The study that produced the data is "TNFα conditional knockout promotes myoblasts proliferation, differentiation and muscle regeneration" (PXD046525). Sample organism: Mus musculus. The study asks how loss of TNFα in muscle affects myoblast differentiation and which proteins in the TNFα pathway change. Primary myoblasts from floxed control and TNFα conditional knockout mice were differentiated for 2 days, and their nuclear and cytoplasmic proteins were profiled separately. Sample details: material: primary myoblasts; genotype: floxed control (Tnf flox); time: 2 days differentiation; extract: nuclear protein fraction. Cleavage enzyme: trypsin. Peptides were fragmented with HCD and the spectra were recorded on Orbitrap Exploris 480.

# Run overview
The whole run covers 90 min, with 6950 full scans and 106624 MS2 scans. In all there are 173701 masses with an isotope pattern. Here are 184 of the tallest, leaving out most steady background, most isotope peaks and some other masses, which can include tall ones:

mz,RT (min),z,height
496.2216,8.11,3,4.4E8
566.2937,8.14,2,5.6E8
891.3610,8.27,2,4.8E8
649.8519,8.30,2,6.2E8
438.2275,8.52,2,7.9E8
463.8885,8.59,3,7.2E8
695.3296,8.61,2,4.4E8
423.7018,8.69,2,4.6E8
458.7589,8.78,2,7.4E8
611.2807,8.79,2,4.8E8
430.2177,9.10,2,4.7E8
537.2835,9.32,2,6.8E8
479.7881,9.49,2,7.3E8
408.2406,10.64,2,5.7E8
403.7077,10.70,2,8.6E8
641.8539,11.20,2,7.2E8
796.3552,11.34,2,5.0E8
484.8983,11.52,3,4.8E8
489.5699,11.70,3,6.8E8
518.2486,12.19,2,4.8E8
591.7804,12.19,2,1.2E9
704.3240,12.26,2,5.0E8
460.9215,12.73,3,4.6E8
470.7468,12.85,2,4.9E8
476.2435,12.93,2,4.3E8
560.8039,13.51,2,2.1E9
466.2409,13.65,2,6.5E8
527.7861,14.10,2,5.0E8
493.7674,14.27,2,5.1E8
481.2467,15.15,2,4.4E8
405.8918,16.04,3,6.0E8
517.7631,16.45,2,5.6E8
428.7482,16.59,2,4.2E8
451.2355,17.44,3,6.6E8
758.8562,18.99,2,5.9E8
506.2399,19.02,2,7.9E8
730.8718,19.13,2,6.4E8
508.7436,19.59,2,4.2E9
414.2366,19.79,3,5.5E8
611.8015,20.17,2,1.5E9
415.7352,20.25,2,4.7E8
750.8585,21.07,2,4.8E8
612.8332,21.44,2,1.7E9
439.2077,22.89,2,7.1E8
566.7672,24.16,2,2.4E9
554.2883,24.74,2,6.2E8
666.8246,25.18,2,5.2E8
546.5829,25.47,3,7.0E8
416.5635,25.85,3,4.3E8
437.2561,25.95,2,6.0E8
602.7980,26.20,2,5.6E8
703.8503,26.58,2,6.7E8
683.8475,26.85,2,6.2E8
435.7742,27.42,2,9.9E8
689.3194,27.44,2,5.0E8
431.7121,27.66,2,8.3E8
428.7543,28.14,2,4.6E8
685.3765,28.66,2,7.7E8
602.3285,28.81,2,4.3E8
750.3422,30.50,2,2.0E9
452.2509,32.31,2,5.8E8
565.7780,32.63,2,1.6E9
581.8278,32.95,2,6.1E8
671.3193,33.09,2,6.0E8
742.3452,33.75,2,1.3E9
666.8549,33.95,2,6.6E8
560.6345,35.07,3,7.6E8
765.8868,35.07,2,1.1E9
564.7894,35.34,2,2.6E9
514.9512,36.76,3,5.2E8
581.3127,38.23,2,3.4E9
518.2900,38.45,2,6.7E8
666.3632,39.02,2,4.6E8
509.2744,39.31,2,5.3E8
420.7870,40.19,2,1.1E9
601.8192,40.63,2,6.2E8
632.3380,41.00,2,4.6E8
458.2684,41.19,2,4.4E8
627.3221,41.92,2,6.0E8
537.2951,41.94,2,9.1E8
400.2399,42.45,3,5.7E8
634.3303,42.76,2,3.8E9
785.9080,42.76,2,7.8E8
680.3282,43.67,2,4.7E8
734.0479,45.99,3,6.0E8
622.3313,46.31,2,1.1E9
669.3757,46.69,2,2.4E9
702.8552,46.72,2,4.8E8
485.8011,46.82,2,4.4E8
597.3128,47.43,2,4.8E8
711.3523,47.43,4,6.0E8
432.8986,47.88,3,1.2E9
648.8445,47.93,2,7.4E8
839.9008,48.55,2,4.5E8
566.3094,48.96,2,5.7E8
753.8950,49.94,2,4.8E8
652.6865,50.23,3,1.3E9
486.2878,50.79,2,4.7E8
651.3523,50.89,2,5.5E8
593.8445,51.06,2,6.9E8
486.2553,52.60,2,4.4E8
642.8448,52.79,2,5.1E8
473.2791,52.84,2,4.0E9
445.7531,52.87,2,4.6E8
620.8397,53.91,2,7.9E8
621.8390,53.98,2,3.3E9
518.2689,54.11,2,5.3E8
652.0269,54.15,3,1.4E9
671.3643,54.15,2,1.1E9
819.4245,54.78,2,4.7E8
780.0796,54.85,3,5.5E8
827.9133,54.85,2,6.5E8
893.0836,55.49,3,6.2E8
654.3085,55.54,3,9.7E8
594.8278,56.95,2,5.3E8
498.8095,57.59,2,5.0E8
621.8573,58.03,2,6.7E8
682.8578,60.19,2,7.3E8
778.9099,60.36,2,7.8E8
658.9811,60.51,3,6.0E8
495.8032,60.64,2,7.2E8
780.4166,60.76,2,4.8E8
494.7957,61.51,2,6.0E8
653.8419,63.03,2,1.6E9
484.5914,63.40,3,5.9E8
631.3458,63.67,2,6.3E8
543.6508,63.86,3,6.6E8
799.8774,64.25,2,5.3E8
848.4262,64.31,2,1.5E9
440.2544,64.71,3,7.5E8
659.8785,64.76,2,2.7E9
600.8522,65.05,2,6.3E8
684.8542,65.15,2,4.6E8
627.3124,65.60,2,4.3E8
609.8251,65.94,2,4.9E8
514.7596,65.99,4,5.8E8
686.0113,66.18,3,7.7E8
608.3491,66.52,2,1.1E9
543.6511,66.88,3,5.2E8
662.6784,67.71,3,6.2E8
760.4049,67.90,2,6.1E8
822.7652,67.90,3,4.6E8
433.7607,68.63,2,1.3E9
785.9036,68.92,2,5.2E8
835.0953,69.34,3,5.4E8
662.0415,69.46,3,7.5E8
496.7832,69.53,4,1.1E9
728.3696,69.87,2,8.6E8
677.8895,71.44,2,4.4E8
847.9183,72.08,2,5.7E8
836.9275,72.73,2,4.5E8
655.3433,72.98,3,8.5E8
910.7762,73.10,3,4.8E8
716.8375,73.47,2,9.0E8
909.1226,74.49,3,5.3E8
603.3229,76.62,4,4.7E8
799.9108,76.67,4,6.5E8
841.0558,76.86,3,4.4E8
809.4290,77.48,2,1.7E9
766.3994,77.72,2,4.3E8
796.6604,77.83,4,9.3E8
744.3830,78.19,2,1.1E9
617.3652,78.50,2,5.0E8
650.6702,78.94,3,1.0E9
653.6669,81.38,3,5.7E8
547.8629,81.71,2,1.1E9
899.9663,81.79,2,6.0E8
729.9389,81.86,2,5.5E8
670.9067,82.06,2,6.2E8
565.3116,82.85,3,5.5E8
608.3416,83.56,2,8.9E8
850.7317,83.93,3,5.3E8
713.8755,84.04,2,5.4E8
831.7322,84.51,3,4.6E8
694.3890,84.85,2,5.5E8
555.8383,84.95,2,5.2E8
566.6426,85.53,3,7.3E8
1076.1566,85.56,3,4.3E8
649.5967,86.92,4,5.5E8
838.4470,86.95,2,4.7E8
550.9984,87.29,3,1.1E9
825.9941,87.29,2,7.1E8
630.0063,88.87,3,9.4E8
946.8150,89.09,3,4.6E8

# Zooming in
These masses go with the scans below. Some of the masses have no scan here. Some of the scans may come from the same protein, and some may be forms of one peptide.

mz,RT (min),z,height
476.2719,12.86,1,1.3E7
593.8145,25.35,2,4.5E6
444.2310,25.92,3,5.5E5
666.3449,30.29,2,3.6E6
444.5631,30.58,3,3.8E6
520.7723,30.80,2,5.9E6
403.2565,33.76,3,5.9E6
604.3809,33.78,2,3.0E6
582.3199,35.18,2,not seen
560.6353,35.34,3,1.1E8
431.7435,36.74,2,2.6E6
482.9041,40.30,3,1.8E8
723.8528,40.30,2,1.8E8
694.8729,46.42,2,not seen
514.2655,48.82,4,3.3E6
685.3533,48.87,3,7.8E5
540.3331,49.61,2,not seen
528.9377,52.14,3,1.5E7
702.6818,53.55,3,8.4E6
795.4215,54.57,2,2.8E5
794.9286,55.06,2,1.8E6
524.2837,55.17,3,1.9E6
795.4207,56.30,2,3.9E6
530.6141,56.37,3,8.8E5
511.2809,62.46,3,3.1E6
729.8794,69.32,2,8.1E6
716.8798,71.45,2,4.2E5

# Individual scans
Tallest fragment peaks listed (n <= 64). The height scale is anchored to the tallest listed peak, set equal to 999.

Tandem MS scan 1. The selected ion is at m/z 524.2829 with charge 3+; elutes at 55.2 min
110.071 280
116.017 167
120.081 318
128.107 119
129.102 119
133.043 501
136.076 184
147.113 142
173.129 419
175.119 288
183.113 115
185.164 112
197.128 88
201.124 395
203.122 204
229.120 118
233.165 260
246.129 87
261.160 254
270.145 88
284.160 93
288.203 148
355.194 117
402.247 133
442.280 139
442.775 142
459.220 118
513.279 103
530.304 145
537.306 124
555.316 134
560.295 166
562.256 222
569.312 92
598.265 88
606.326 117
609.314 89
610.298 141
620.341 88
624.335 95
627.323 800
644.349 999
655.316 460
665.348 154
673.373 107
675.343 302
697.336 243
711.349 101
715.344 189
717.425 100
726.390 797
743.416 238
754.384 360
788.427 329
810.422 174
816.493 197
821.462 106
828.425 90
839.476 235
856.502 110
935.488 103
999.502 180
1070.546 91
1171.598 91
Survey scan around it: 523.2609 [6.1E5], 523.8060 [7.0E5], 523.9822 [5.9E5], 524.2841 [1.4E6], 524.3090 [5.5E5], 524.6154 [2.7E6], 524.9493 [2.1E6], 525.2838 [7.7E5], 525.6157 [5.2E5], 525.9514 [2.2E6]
Fragment annotation: 175.119 is y1; 288.203 is y2; 402.247 is y3; 530.304 is y4; 644.349 is y5; 743.416 is y6; 856.502 is y7; 201.124 is b2; 555.316 is b6; 715.344 is b7; 828.425 is b8; 513.279 is y4-17; 627.323 is y5-17; 726.390 is y6-17; 839.476 is y7-17; 999.502 is y8-17; 1070.546 is y9-17; 183.113 is b2-18; 270.145 is b3-18; 537.306 is b6-18; 697.336 is b7-18; 810.422 is b8-18; 173.129 is a2; 197.128 is int(LT(-h2o)); 284.160 is int(SLT(-h2o)); 133.043 is Imm-C(cam)
Best match: VTSLT(-h2o)AC(cam)LVNQNLR
Confidence: 0.50
Next best: VTS(-h2o)LTAC(cam)LVNQNLR, 0.30; VT(-h2o)SLTAC(cam)LVNQNLR, 0.05

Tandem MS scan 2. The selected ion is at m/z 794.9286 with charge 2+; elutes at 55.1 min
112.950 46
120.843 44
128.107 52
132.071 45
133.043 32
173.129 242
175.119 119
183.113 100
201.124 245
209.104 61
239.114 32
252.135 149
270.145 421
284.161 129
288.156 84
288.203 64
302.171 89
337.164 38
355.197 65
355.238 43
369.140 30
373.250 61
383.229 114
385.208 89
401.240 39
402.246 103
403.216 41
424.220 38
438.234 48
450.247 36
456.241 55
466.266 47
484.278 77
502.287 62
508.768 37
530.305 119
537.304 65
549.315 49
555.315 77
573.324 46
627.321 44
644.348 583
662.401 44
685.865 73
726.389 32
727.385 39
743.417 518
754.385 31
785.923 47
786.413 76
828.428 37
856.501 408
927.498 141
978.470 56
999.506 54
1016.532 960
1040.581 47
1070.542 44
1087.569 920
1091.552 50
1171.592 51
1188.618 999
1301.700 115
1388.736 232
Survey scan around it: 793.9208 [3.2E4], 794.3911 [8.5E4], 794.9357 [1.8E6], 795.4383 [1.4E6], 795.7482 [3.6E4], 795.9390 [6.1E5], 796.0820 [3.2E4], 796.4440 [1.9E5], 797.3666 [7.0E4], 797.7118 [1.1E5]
Fragment annotation: 175.119 is y1; 288.203 is y2; 402.246 is y3; 530.305 is y4; 644.348 is y5; 743.417 is y6; 856.501 is y7; 1016.532 is y8; 508.768 is y8^2; 1087.569 is y9; 1188.618 is y10; 1301.700 is y11; 1388.736 is y12; 201.124 is b2; 288.156 is b3; 401.240 is b4; 502.287 is b5; 573.324 is b6; 627.321 is y5-17; 726.389 is y6-17; 999.506 is y8-17; 1070.542 is y9-17; 1171.592 is y10-17; 685.865 is y12-18^2; 183.113 is b2-18; 270.145 is b3-18; 383.229 is b4-18; 484.278 is b5-18; 555.315 is b6-18; 828.428 is b8-18; 927.498 is b9-18; 173.129 is a2; 785.923 is prec-18^2; 786.413 is prec-17^2; 284.161 is int(TSL-18); 302.171 is int(TSL); 403.216 is int(TSLT); 133.043 is Imm-C(cam)
Best match: VTSLTAC(cam)LVNQNLR
Confidence: 0.99

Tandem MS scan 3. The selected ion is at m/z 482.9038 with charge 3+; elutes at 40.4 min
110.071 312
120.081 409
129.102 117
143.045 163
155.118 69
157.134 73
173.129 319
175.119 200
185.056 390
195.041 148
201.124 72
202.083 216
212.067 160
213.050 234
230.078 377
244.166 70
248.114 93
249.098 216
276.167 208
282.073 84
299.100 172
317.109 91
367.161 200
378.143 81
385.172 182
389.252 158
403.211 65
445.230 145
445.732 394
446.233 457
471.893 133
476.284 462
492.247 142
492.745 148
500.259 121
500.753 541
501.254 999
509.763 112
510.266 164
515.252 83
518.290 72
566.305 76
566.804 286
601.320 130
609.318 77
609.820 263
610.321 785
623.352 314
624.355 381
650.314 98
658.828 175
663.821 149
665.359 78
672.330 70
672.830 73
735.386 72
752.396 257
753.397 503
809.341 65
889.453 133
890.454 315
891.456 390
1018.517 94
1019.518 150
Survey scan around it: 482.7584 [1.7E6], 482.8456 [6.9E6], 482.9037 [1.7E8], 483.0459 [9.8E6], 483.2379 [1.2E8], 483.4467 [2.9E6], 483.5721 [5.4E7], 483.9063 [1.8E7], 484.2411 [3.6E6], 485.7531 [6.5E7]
Fragment annotation: 175.119 is y1; 276.167 is y2; 389.252 is y3; 476.284 is y4; 623.352 is y5; 752.396 is y6; 889.453 is y7; 445.230 is y7^2; 609.318 is y10^2; 230.078 is b2; 317.109 is b3; 500.259 is y8-18^2; 212.067 is b2-18; 213.050 is b2-17; 299.100 is b3-18; 202.083 is a2; 110.071 is Imm-H; 120.081 is Imm-F
Best match: DNSIQHEFSLTR
Confidence: 0.99

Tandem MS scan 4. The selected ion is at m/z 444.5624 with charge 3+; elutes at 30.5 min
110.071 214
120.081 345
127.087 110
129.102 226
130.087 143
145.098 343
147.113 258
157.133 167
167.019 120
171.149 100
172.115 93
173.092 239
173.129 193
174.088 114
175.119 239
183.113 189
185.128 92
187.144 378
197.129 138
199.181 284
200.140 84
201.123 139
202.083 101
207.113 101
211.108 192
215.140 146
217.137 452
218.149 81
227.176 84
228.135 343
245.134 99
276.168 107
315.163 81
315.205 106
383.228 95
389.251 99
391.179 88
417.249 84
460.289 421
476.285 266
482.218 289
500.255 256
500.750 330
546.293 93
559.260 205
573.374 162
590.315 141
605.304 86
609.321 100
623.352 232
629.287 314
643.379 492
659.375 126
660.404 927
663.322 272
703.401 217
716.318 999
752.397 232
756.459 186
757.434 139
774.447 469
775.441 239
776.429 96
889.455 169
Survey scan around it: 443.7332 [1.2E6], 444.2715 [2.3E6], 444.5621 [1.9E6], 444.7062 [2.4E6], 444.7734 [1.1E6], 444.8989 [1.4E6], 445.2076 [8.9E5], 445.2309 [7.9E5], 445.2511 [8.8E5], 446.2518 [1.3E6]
Relative to scan 3, this peptide measures about 115.02 Da lighter. Shared peaks include scan 3's y1, y2, y3, y4, y5, y6, y7 and y10^2. Moved by the same mass: scan 3's b3 to 202.083 (b2 here).
Fragment annotation: 175.119 is y1; 276.168 is y2; 389.251 is y3; 476.285 is y4; 623.352 is y5; 752.397 is y6; 889.455 is y7; 609.321 is y10^2; 202.083 is b2; 315.163 is b3; 500.255 is y8-18^2; 500.750 is y8-17^2; 174.088 is a2; 110.071 is Imm-H; 120.081 is Imm-F
Best match: NSIQHEFSLTR
Confidence: 0.99

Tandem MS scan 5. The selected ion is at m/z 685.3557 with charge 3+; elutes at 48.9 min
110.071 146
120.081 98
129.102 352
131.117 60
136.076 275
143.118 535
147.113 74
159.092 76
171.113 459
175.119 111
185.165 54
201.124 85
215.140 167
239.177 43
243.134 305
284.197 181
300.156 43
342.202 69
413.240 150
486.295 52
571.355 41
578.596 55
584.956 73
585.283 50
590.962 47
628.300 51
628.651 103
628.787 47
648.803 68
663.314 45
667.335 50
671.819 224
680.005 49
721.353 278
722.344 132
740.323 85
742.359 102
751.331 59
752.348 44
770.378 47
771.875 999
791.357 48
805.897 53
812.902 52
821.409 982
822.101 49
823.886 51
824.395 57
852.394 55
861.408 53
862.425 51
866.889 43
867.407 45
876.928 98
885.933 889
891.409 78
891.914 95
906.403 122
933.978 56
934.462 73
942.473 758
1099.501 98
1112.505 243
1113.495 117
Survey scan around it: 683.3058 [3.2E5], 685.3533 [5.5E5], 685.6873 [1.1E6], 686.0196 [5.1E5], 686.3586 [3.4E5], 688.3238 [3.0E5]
Fragment annotation: 175.119 is y1; 1099.501 is y9; 628.300 is y10^2; 671.819 is y11^2; 721.353 is y12^2; 771.875 is y13^2; 821.409 is y14^2; 885.933 is y15^2; 942.473 is y16^2; 628.651 is y16^3; 171.113 is b2; 284.197 is b3; 413.240 is b4; 812.902 is y14-17^2; 876.928 is y15-18^2; 143.118 is a2; 201.124 is int(VT); 215.140 is int(LE-28); 243.134 is int(LE); 342.202 is int(VLE); 110.071 is Imm-H; 159.092 is Imm-W
Best match: AVLEVTVSRPGGHVC(cam)WMR
Confidence: 0.99

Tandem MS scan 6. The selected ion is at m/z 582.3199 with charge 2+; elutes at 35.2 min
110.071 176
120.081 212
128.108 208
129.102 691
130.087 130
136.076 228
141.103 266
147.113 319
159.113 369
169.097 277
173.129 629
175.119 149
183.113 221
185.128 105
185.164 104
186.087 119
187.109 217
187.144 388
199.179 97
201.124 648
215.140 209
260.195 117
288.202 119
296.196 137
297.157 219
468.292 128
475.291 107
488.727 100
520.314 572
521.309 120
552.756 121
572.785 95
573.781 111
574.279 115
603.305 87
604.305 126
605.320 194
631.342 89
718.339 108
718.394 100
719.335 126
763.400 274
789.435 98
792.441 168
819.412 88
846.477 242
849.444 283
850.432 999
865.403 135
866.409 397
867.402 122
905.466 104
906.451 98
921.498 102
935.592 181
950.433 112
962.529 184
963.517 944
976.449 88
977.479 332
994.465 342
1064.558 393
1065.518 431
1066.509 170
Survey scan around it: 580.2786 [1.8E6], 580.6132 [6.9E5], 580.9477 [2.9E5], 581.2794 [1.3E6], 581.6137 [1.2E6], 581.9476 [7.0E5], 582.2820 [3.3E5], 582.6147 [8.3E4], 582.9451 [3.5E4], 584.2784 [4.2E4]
Fragment annotation: 147.113 is y1; 260.195 is y2; 520.314 is y4; 763.400 is y6; 850.432 is y7; 963.517 is y8; 1064.558 is y9; 201.124 is b2; 129.102 is y1-18; 130.087 is y1-17; 631.342 is y5-17; 183.113 is b2-18; 296.196 is b3-18; 173.129 is a2; 136.076 is Imm-Y
Best match: VTLSN(deam)QPYIK
Confidence: 0.95

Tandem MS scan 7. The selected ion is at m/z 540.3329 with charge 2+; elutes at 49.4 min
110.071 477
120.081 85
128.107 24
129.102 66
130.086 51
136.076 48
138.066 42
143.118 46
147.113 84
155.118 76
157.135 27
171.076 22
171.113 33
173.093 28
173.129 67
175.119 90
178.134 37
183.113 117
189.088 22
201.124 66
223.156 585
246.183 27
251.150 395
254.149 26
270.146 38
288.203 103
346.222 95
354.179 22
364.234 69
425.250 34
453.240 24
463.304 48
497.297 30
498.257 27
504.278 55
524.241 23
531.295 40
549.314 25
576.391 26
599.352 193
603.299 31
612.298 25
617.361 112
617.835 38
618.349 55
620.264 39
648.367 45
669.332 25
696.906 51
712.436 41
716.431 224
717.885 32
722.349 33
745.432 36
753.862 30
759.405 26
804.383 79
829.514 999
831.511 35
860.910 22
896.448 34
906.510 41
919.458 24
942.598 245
Fragment annotation: 175.119 is y1; 288.203 is y2; 504.278 is y4; 617.361 is y5; 716.431 is y6; 829.514 is y7; 942.598 is y8; 251.150 is b2; 364.234 is b3; 463.304 is b4; 576.391 is b5; 599.352 is y5-18; 346.222 is b3-18; 223.156 is a2; 173.129 is int(LS-28); 183.113 is int(LS-18); 201.124 is int(LS); 110.071 is Imm-H
Best match: HILVLSELR
Confidence: 0.99

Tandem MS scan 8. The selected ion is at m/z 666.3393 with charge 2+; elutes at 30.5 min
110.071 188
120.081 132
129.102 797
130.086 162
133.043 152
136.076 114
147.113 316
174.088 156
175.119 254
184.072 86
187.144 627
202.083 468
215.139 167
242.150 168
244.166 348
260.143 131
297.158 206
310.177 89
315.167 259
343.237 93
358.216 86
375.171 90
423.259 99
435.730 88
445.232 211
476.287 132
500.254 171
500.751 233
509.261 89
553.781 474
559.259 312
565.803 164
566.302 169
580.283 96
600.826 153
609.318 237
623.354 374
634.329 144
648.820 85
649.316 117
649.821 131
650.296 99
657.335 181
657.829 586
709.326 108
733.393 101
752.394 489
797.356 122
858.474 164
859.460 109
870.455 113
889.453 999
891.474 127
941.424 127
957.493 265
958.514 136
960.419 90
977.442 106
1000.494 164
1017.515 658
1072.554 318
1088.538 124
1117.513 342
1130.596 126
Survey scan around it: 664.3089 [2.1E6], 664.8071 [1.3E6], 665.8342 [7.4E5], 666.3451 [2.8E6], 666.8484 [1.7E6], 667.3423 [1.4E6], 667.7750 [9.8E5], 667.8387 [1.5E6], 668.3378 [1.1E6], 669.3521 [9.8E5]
The same neutral mass as scan 4, in a different charge state and at about the same time. Shared peaks include that scan's b2, b3, y1, y4, y5, y6, y7 and y10^2.
Fragment annotation: 175.119 is y1; 476.287 is y4; 623.354 is y5; 752.394 is y6; 889.453 is y7; 445.232 is y7^2; 1017.515 is y8; 509.261 is y8^2; 1130.596 is y9; 565.803 is y9^2; 609.318 is y10^2; 202.083 is b2; 315.167 is b3; 580.283 is b5; 709.326 is b6; 1000.494 is y8-17; 500.254 is y8-18^2; 500.751 is y8-17^2; 184.072 is b2-18; 297.158 is b3-18; 174.088 is a2; 657.335 is prec-18^2; 657.829 is prec-17^2; 187.144 is int(LT-28); 215.139 is int(LT); 242.150 is int(IQ); 110.071 is Imm-H; 120.081 is Imm-F; 566.302 is y9^2 isotope
Best match: NSIQHEFSLTR
Confidence: 0.99

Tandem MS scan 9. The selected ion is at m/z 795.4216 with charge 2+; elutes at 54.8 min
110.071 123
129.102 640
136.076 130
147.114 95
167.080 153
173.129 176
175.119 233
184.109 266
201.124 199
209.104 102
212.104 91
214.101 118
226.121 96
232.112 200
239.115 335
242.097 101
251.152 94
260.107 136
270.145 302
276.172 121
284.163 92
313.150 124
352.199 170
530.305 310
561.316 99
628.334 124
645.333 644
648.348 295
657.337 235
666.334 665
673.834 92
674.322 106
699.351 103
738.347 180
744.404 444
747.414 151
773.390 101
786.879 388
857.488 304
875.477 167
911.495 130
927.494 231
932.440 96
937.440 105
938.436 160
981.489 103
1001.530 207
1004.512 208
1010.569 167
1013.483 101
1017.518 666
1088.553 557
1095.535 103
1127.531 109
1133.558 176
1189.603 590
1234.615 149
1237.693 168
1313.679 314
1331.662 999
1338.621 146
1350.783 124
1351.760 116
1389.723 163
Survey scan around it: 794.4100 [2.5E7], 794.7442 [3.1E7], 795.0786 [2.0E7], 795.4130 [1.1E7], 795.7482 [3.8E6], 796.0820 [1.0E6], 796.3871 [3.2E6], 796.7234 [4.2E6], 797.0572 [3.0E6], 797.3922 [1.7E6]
Relative to scan 2, the neutral mass is about 0.99 Da heavier. Recurring here: scan 2's b2, y1 and y4. Shifted by that mass: that scan's y5 to 645.333, y6 to 744.404, y7 to 857.488, y8 to 1017.518, y9 to 1088.553.
Fragment annotation: 175.119 is y1; 530.305 is y4; 645.333 is y5; 744.404 is y6; 857.488 is y7; 1017.518 is y8; 1088.553 is y9; 1189.603 is y10; 1389.723 is y12; 201.124 is b2; 270.145 is b3-18; 927.494 is b9-18; 173.129 is a2
Best match: VTSLTAC(cam)LVN(deam)QNLR
Confidence: 0.98

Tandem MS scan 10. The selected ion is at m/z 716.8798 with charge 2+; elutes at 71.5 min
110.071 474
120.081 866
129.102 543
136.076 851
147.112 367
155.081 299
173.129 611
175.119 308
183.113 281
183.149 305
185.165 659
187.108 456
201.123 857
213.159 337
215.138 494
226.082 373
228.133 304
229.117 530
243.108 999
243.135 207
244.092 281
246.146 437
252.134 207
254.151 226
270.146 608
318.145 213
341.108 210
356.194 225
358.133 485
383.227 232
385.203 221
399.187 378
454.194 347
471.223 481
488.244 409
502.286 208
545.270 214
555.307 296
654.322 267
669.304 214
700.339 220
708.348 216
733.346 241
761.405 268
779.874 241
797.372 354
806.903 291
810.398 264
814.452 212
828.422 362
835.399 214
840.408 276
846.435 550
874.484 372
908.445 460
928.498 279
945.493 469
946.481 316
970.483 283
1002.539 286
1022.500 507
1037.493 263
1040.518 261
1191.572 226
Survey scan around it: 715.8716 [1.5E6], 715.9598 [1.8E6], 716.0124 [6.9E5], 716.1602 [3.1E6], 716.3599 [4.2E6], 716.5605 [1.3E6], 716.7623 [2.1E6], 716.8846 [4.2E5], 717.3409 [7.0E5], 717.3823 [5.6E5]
Relative to scan 2, the neutral mass is about 156.10 Da lighter. Recurring here: scan 2's b2 and b5. Shifted by that mass: scan 2's y3 to 246.146 (y2 here), y5 to 488.244 (y4 here).
Fragment annotation: 246.146 is y2; 488.244 is y4; 201.123 is b2; 502.286 is b5; 733.346 is b7; 846.435 is b8; 945.493 is b9; 228.133 is y2-18; 229.117 is y2-17; 356.194 is y3-18; 471.223 is y4-17; 183.113 is b2-18; 270.146 is b3-18; 383.227 is b4-18; 555.307 is b6-18; 828.422 is b8-18; 173.129 is a2
Best match: VTSLTAC(cam)LVNQNL
Confidence: 0.99

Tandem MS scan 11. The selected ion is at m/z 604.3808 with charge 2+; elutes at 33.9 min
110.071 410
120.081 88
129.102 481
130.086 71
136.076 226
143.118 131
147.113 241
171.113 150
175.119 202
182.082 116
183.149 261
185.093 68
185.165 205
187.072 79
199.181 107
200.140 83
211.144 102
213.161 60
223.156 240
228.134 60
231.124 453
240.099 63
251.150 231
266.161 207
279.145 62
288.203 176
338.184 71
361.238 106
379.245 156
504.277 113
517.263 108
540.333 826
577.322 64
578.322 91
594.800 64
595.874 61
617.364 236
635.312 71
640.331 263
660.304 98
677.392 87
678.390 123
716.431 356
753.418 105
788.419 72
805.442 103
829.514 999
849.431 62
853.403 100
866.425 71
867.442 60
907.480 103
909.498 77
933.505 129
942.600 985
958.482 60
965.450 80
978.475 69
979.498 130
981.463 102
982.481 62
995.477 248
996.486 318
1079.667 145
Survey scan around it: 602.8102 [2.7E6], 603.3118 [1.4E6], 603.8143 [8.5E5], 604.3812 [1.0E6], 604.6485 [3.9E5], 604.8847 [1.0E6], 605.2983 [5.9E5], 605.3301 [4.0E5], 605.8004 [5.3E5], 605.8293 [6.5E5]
Compared with scan 7, the neutral mass is about 128.10 Da heavier. Shared peaks include that scan's y1, y2, y4, y5, y6, y7 and y8. Moved by the same mass: scan 7's b2 to 379.245 (b3 here).
Fragment annotation: 175.119 is y1; 288.203 is y2; 504.277 is y4; 617.364 is y5; 716.431 is y6; 829.514 is y7; 942.600 is y8; 1079.667 is y9; 540.333 is y9^2; 266.161 is b2; 379.245 is b3; 361.238 is b3-18; 185.165 is int(LV-28); 213.161 is int(LV); 223.156 is int(HI-28); 251.150 is int(HI); 110.071 is Imm-H
Best match: KHILVLSELR
Confidence: 0.99

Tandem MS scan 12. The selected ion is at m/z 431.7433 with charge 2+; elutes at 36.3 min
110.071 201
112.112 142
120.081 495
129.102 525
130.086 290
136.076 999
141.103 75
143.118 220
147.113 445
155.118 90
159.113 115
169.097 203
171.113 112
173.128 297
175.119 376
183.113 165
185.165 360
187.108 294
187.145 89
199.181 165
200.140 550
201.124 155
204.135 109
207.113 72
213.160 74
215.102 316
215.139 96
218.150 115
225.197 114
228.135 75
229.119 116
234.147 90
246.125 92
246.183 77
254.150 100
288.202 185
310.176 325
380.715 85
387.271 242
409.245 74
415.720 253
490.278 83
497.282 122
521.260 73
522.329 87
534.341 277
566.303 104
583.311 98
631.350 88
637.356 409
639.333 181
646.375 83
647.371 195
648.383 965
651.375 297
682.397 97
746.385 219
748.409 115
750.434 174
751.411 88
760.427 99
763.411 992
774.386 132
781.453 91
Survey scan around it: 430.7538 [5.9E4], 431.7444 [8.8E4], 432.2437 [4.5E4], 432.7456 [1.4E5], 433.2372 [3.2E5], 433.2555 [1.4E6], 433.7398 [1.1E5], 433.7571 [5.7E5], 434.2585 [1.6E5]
Fragment annotation: 175.119 is y1; 288.202 is y2; 387.271 is y3; 534.341 is y4; 648.383 is y5; 763.411 is y6; 215.102 is b2; 631.350 is y5-17; 746.385 is y6-17; 187.108 is a2; 120.081 is Imm-F
Best match: VDNFVLR
Confidence: 0.99

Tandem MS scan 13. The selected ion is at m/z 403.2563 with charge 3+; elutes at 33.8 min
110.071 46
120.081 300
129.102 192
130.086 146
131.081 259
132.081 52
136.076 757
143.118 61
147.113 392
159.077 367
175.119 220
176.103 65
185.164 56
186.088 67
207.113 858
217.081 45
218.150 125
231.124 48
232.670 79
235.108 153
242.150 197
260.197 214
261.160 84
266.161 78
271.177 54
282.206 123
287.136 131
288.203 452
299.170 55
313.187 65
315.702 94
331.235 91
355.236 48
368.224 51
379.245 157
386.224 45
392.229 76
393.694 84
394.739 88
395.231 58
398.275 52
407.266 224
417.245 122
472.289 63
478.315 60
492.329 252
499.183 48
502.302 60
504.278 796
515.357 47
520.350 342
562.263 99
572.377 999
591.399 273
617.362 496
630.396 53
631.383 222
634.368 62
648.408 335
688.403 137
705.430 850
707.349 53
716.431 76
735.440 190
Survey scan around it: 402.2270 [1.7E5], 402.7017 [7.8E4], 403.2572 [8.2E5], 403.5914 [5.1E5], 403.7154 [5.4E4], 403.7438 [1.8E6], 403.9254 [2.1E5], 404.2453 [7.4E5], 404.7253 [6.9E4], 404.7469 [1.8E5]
The same neutral mass as scan 11, at another charge and at about the same time. Recurring here: scan 11's b2, b3, y1, y2, y4, y5 and y6.
Fragment annotation: 175.119 is y1; 288.203 is y2; 417.245 is y3; 504.278 is y4; 617.362 is y5; 716.431 is y6; 266.161 is b2; 379.245 is b3; 492.329 is b4; 591.399 is b5; 271.177 is y2-17; 110.071 is Imm-H
Best match: KHILVLSELR
Confidence: 0.99
Likely interfering peptide: TGQLFLK, charge 2, m/z 403.74; its peaks: 147.113 is y1; 159.077 is b2; 260.197 is y2; 287.136 is b3; 407.266 is y3; 520.350 is y4; 648.408 is y5; 705.430 is y6

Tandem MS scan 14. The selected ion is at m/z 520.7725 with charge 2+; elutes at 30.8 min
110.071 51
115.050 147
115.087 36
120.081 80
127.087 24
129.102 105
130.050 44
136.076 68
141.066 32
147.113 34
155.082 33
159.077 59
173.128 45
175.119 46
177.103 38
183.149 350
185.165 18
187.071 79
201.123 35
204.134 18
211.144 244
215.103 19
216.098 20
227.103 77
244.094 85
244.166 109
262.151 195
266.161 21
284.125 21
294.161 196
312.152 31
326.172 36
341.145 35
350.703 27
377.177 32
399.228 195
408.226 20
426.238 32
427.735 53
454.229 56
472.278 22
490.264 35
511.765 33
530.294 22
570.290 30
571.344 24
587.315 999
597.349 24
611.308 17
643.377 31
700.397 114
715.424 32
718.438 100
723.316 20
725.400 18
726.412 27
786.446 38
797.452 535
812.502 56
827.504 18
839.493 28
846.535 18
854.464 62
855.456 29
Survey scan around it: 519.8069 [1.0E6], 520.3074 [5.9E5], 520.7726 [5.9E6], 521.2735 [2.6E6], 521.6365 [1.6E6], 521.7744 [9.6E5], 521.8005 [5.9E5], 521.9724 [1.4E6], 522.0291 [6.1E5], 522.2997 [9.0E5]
Fragment annotation: 175.119 is y1; 262.151 is y2; 377.177 is y3; 490.264 is y4; 587.315 is y5; 294.161 is y5^2; 700.397 is y6; 350.703 is y6^2; 797.452 is y7; 399.228 is y7^2; 115.050 is b2; 244.094 is b3; 341.145 is b4; 454.229 is b5; 570.290 is y5-17; 216.098 is a3; 426.238 is a5; 511.765 is prec-18^2; 159.077 is int(GE-28); 183.149 is int(PL-28); 187.071 is int(GE); 211.144 is int(PL); 227.103 is int(EP); 284.125 is int(GEP); 326.172 is int(PLD)
Best match: GGEPLPLDSR
Confidence: 0.99

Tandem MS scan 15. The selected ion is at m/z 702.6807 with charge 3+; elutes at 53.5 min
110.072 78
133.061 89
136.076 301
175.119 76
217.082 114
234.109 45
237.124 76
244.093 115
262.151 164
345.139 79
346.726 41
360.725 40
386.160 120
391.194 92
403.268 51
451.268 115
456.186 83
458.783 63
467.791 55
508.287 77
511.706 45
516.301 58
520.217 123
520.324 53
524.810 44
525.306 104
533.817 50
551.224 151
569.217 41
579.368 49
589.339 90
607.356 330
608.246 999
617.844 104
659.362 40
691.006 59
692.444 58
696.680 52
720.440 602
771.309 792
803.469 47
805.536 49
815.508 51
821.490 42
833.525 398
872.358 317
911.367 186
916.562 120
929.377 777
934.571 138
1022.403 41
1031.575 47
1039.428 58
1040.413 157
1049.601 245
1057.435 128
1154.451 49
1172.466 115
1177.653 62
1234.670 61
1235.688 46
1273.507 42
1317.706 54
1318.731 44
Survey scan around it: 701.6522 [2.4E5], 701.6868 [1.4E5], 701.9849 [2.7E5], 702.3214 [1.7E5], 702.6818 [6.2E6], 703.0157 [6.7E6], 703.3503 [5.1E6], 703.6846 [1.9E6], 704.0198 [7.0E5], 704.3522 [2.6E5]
Fragment annotation: 175.119 is y1; 262.151 is y2; 391.194 is y3; 551.224 is y4; 608.246 is y5; 771.309 is y6; 386.160 is y6^2; 872.358 is y7; 929.377 is y8; 1057.435 is y9; 1172.466 is y10; 1273.507 is y11; 451.268 is b4; 508.287 is b5; 607.356 is b6; 720.440 is b7; 360.725 is b7^2; 833.525 is b8; 934.571 is b9; 467.791 is b9^2; 1049.601 is b10; 525.306 is b10^2; 1177.653 is b11; 589.339 is b11^2; 1234.670 is b12; 617.844 is b12^2; 911.367 is y8-18; 456.186 is y8-18^2; 1039.428 is y9-18; 1040.413 is y9-17; 520.217 is y9-18^2; 1154.451 is y10-18; 815.508 is b8-18; 916.562 is b9-18; 458.783 is b9-18^2; 516.301 is b10-18^2; 1317.706 is b13-18; 659.362 is b13-18^2; 692.444 is a7; 696.680 is prec-18^3; 217.082 is int(TD); 244.093 is int(DQ); 345.139 is int(TDQ); 110.072 is Imm-H; 136.076 is Imm-Y
Best match: LSIHGVLLTDQGTYGC(cam)ESR
Confidence: 0.99

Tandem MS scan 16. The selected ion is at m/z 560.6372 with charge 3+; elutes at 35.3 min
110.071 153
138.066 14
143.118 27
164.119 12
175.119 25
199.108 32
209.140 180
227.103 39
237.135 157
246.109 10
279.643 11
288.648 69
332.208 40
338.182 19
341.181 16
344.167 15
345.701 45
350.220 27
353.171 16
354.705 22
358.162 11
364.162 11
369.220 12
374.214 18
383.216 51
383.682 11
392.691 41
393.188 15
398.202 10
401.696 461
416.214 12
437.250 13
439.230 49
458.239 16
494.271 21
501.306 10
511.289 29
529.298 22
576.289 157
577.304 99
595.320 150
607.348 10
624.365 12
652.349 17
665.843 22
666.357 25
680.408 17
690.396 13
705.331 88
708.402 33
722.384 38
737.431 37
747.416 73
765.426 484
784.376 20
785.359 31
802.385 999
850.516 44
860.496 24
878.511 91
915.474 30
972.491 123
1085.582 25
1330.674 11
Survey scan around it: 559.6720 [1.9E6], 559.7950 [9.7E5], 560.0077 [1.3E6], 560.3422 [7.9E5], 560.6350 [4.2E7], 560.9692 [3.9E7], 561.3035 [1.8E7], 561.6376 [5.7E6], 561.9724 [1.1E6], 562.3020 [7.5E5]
Fragment annotation: 175.119 is y1; 338.182 is y2; 439.230 is y3; 576.289 is y4; 288.648 is y4^2; 705.331 is y5; 353.171 is y5^2; 802.385 is y6; 401.696 is y6^2; 915.474 is y7; 458.239 is y7^2; 972.491 is y8; 1085.582 is y9; 1330.674 is y12; 665.843 is y12^2; 722.384 is y13^2; 237.135 is b2; 350.220 is b3; 437.250 is b4; 494.271 is b5; 595.320 is b6; 708.402 is b7; 354.705 is b7^2; 765.426 is b8; 383.216 is b8^2; 878.511 is b9; 279.643 is y4-18^2; 344.167 is y5-18^2; 784.376 is y6-18; 785.359 is y6-17; 392.691 is y6-18^2; 332.208 is b3-18; 577.304 is b6-18; 690.396 is b7-18; 345.701 is b7-18^2; 747.416 is b8-18; 374.214 is b8-18^2; 860.496 is b9-18; 209.140 is a2; 680.408 is a7; 737.431 is a8; 850.516 is a9; 199.108 is int(PE-28); 227.103 is int(PE); 246.109 is int(SGT); 364.162 is int(PEH); 110.071 is Imm-H
Best match: HVLSGTLGIPEHTYR
Confidence: 0.99

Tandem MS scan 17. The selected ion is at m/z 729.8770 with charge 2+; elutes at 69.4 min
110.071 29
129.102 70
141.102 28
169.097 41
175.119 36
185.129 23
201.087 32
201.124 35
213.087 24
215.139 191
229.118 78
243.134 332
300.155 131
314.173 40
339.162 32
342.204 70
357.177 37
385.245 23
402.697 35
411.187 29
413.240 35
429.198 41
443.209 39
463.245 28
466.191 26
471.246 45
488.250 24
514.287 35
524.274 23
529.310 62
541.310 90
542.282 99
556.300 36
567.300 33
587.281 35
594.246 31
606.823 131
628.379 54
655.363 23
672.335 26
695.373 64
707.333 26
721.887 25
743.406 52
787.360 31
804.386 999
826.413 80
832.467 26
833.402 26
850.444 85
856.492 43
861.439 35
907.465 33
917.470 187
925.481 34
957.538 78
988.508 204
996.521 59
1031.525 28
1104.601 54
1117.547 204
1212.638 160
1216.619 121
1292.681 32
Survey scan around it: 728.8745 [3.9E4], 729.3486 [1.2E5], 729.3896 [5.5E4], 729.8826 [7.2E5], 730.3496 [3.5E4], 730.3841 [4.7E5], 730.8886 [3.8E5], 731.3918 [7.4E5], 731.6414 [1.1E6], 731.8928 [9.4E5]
Fragment annotation: 175.119 is y1; 466.191 is y3; 594.246 is y4; 707.333 is y5; 804.386 is y6; 402.697 is y6^2; 917.470 is y7; 988.508 is y8; 1117.547 is y9; 1216.619 is y10; 243.134 is b2; 342.204 is b3; 471.246 is b4; 542.282 is b5; 655.363 is b6; 787.360 is y6-17; 524.274 is b5-18; 215.139 is a2; 514.287 is a5; 185.129 is int(AL); 201.087 is int(EA); 201.124 is int(EV-28); 229.118 is int(EV); 300.155 is int(VEA); 314.173 is int(EAL); 413.240 is int(VEAL); 429.198 is int(EVEA)
Best match: LEVEALPLQMC(cam)R
Confidence: 0.99

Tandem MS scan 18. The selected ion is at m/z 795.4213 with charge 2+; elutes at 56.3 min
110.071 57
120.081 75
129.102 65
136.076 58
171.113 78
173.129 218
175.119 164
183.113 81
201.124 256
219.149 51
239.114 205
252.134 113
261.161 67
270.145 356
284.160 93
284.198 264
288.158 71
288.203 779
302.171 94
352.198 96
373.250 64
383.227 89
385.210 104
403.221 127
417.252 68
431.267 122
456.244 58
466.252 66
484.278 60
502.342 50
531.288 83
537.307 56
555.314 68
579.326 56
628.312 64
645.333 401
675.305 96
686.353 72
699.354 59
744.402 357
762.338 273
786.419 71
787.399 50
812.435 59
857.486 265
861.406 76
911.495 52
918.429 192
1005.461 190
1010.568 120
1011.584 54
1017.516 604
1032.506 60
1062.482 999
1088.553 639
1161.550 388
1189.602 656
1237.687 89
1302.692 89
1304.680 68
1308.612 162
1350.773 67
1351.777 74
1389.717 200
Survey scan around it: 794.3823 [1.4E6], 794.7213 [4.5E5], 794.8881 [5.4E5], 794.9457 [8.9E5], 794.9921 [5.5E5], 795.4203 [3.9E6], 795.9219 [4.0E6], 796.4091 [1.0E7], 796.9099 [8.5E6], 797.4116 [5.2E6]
Same precursor as scan 9, but 2 min later. A modification may sit on another residue here, which would move the fragments between the two sites. Recurring here: scan 9's y1, y5, y6, y7, y8, y9, y10 and y12.
Fragment annotation: 175.119 is y1; 288.203 is y2; 531.288 is y4; 645.333 is y5; 744.402 is y6; 857.486 is y7; 1017.516 is y8; 1088.553 is y9; 1189.602 is y10; 1302.692 is y11; 1389.717 is y12; 201.124 is b2; 288.158 is b3; 628.312 is y5-17; 686.353 is y12-18^2; 183.113 is b2-18; 270.145 is b3-18; 383.227 is b4-18; 484.278 is b5-18; 555.314 is b6-18; 173.129 is a2; 786.419 is prec-18^2; 284.160 is int(TSL-18); 302.171 is int(TSL); 403.221 is int(TSLT)
Best match: VTSLTAC(cam)LVNQN(deam)LR
Confidence: 0.98

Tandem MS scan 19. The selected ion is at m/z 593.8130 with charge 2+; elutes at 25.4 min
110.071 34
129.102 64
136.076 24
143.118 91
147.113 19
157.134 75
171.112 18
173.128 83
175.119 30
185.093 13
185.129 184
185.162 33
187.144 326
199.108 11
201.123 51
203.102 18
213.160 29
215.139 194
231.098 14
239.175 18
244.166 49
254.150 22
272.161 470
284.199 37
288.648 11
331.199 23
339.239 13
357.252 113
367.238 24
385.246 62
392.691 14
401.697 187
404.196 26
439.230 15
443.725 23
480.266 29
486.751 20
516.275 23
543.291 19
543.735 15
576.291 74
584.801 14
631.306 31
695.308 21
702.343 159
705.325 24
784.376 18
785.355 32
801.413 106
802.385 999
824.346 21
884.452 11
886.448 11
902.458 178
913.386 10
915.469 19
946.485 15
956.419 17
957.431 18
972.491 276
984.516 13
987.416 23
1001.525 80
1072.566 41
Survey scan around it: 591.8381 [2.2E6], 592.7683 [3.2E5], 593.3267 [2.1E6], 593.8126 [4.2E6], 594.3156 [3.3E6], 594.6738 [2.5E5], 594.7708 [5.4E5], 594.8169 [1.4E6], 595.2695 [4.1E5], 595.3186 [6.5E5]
Relative to scan 16, the neutral mass is about 493.28 Da lighter. Shared peaks include scan 16's y1, y3, y4, y5, y6, y6^2, y7 and y8.
Fragment annotation: 175.119 is y1; 439.230 is y3; 576.291 is y4; 705.325 is y5; 802.385 is y6; 401.697 is y6^2; 915.469 is y7; 972.491 is y8; 486.751 is y8^2; 543.291 is y9^2; 215.139 is b2; 272.161 is b3; 385.246 is b4; 784.376 is y6-18; 785.355 is y6-17; 392.691 is y6-18^2; 254.150 is b3-18; 367.238 is b4-18; 187.144 is a2; 244.166 is a3; 357.252 is a4; 143.118 is int(LG-28); 171.112 is int(LG); 284.199 is int(LGI); 110.071 is Imm-H; 136.076 is Imm-Y
Best match: TLGIPEHTYR
Confidence: 0.99

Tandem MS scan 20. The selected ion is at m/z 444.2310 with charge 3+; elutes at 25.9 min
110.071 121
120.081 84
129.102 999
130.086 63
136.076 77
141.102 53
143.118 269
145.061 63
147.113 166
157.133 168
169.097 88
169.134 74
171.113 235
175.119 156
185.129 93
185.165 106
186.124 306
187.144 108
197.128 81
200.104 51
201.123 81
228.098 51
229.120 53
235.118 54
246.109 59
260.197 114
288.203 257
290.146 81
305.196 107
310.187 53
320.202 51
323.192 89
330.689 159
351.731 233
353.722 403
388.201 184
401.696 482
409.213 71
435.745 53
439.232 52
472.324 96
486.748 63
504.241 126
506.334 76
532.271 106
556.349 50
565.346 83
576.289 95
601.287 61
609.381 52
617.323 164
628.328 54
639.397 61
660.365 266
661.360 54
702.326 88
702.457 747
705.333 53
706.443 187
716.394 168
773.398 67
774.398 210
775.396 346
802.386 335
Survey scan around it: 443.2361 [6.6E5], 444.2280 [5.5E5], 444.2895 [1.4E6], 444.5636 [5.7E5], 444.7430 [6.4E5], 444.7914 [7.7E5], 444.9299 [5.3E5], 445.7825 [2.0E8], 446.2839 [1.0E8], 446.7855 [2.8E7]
Compared with scan 19, this peptide measures about 144.06 Da heavier. Recurring here: that scan's y1, y3, y4, y5, y6, y6^2 and y8^2.
Fragment annotation: 175.119 is y1; 439.232 is y3; 576.289 is y4; 705.333 is y5; 802.386 is y6; 401.696 is y6^2; 486.748 is y8^2; 145.061 is b2; 246.109 is b3; 228.098 is b3-18; 110.071 is Imm-H; 136.076 is Imm-Y
Best match: SGTLGIPEHTYR
Confidence: 0.99

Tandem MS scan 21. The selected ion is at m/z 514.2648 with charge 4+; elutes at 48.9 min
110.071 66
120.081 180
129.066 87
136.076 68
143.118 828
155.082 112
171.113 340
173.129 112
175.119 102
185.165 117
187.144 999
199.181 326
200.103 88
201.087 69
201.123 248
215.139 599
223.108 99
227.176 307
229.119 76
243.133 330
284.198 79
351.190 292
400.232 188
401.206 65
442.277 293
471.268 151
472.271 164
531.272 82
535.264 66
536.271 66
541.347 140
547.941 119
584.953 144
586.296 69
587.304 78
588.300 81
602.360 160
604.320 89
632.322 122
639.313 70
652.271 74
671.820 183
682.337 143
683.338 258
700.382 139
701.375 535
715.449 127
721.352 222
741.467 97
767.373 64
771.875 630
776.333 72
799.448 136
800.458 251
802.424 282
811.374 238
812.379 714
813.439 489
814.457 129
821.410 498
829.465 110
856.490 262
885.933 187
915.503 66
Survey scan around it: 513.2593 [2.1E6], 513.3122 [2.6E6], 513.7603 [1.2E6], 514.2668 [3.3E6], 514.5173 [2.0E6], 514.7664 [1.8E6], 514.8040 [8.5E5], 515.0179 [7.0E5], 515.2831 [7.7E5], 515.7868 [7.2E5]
Same neutral mass as scan 5, at another charge and at about the same time. Recurring here: that scan's b2, b3, y1, y11^2, y12^2, y13^2, y14^2 and y15^2.
Fragment annotation: 175.119 is y1; 652.271 is y4; 671.820 is y11^2; 721.352 is y12^2; 771.875 is y13^2; 821.410 is y14^2; 547.941 is y14^3; 885.933 is y15^2; 171.113 is b2; 284.198 is b3; 143.118 is a2; 110.071 is Imm-H
Best match: AVLEVTVSRPGGHVC(cam)WMR
Confidence: 0.99
Likely interfering peptide: AVDSLVPIGR, charge 2, m/z 513.80; its peaks: 442.277 is y4; 541.347 is y5; 741.467 is y7; 856.490 is y8

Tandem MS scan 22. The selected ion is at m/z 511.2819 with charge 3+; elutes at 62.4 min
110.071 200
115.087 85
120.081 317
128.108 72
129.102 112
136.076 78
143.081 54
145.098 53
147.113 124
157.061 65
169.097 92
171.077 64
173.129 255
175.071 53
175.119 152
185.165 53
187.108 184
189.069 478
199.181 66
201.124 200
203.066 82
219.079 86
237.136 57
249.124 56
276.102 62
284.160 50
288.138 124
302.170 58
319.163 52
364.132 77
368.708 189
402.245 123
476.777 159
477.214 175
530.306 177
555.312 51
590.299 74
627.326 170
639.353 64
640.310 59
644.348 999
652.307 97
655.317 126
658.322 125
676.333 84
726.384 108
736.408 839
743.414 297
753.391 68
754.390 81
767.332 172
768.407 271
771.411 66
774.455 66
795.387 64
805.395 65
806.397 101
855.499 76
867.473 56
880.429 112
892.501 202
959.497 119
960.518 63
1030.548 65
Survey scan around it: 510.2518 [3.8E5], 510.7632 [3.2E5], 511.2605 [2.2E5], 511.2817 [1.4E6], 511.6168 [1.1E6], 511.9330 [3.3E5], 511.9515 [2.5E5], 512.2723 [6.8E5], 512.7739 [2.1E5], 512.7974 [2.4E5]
Relative to scan 2, this peptide measures about 57.02 Da lighter. Shared peaks include that scan's b2, y1, y3, y4, y5 and y6. Shifted by that mass: that scan's y8 to 959.497, y9 to 1030.548.
Fragment annotation: 175.119 is y1; 402.245 is y3; 530.306 is y4; 644.348 is y5; 743.414 is y6; 959.497 is y8; 1030.548 is y9; 201.124 is b2; 676.333 is b7; 627.326 is y5-17; 726.384 is y6-17; 555.312 is b6-18; 658.322 is b7-18; 771.411 is b8-18; 173.129 is a2; 276.102 is int(TAC); 284.160 is int(TSL-18); 288.138 is int(ACL); 302.170 is int(TSL)
Best match: VTSLTACLVNQNLR
Confidence: 0.99

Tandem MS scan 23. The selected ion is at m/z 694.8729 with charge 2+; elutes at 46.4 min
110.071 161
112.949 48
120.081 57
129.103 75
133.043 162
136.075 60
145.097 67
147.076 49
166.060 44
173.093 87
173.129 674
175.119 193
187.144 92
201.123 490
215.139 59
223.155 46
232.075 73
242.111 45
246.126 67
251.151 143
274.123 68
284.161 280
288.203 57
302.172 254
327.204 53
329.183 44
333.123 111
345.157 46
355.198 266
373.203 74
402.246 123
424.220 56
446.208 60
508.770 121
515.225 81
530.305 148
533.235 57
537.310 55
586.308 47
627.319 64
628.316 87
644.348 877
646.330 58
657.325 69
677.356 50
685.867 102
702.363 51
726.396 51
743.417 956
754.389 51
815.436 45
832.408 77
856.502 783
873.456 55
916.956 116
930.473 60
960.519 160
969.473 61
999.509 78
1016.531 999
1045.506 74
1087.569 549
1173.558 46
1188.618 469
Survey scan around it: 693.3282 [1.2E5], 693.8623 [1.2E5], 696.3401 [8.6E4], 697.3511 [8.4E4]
Against scan 22, this peptide measures about 143.09 Da lighter. The peaks in common include that scan's y1, y3, y4, y5 and y6. Shifted by that mass: scan 22's b7 to 533.235 (b5 here).
Fragment annotation: 175.119 is y1; 288.203 is y2; 402.246 is y3; 530.305 is y4; 644.348 is y5; 743.417 is y6; 856.502 is y7; 1016.531 is y8; 508.770 is y8^2; 1087.569 is y9; 1188.618 is y10; 201.123 is b2; 302.172 is b3; 533.235 is b5; 646.330 is b6; 627.319 is y5-17; 726.396 is y6-17; 999.509 is y8-17; 284.161 is b3-18; 355.198 is b4-18; 515.225 is b5-18; 628.316 is b6-18; 173.129 is a2; 685.867 is prec-18^2; 145.097 is int(TA-28); 173.093 is int(TA); 187.144 is int(LT-28); 215.139 is int(LT); 232.075 is int(AC(cam)); 246.126 is int(C(cam)L-28); 274.123 is int(C(cam)L); 327.204 is int(LVN); 333.123 is int(TAC(cam)); 345.157 is int(AC(cam)L); 446.208 is int(LTAC(cam)); 133.043 is Imm-C(cam)
Best match: SLTAC(cam)LVNQNLR
Confidence: 0.99

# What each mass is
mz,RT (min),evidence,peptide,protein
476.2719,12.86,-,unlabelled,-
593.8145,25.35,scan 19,TLGIPEHTYR,Thy1
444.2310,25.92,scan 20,SGTLGIPEHTYR,Thy1
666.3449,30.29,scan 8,NSIQHEFSLTR,Thy1
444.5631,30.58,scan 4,NSIQHEFSLTR,Thy1
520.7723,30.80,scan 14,GGEPLPLDSR,Obsl1
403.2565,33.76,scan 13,KHILVLSELR,Obsl1
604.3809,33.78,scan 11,KHILVLSELR,Obsl1
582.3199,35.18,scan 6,VTLSN(deam)QPYIK,Thy1
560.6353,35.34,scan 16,HVLSGTLGIPEHTYR,Thy1
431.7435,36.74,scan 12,VDNFVLR,Sidt2
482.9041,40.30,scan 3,DNSIQHEFSLTR,Thy1
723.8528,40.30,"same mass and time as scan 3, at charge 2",DNSIQHEFSLTR,Thy1
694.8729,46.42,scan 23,SLTAC(cam)LVNQNLR,Thy1
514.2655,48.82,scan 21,AVLEVTVSRPGGHVC(cam)WMR,Obsl1
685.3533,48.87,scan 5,AVLEVTVSRPGGHVC(cam)WMR,Obsl1
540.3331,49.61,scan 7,HILVLSELR,Obsl1
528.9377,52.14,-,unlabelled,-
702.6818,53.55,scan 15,LSIHGVLLTDQGTYGC(cam)ESR,Obsl1
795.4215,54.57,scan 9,VTSLTAC(cam)LVN(deam)QNLR,Thy1
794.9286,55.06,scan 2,VTSLTAC(cam)LVNQNLR,Thy1
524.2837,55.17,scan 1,VTSLT(-h2o)AC(cam)LVNQNLR (site uncertain),Thy1
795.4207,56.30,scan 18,VTSLTAC(cam)LVNQN(deam)LR,Thy1
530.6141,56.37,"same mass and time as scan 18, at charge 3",VTSLTAC(cam)LVNQN(deam)LR,Thy1
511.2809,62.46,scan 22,VTSLTACLVNQNLR,Thy1
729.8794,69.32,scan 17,LEVEALPLQMC(cam)R,Obsl1
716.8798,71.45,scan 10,VTSLTAC(cam)LVNQNL,Thy1

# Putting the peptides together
- Scans 1, 2, 3, 4, 6, 8, 9, 10, 16, 18, 19, 20, 22 and 23: 9 peptides of Thy-1 membrane glycoprotein (Thy1, P01831). These scans cover residues 22-35, 46-57, 62-76 and 79-88 of its 162 residues.
- Scans 5, 7, 11, 13, 14, 15, 17 and 21: 6 peptides of Obscurin-like protein 1 (Obsl1, D3YYU8). These scans cover residues 1394-1403, 1415-1433, 1680-1689, 1709-1720 and 1734-1751 of its 1804 residues.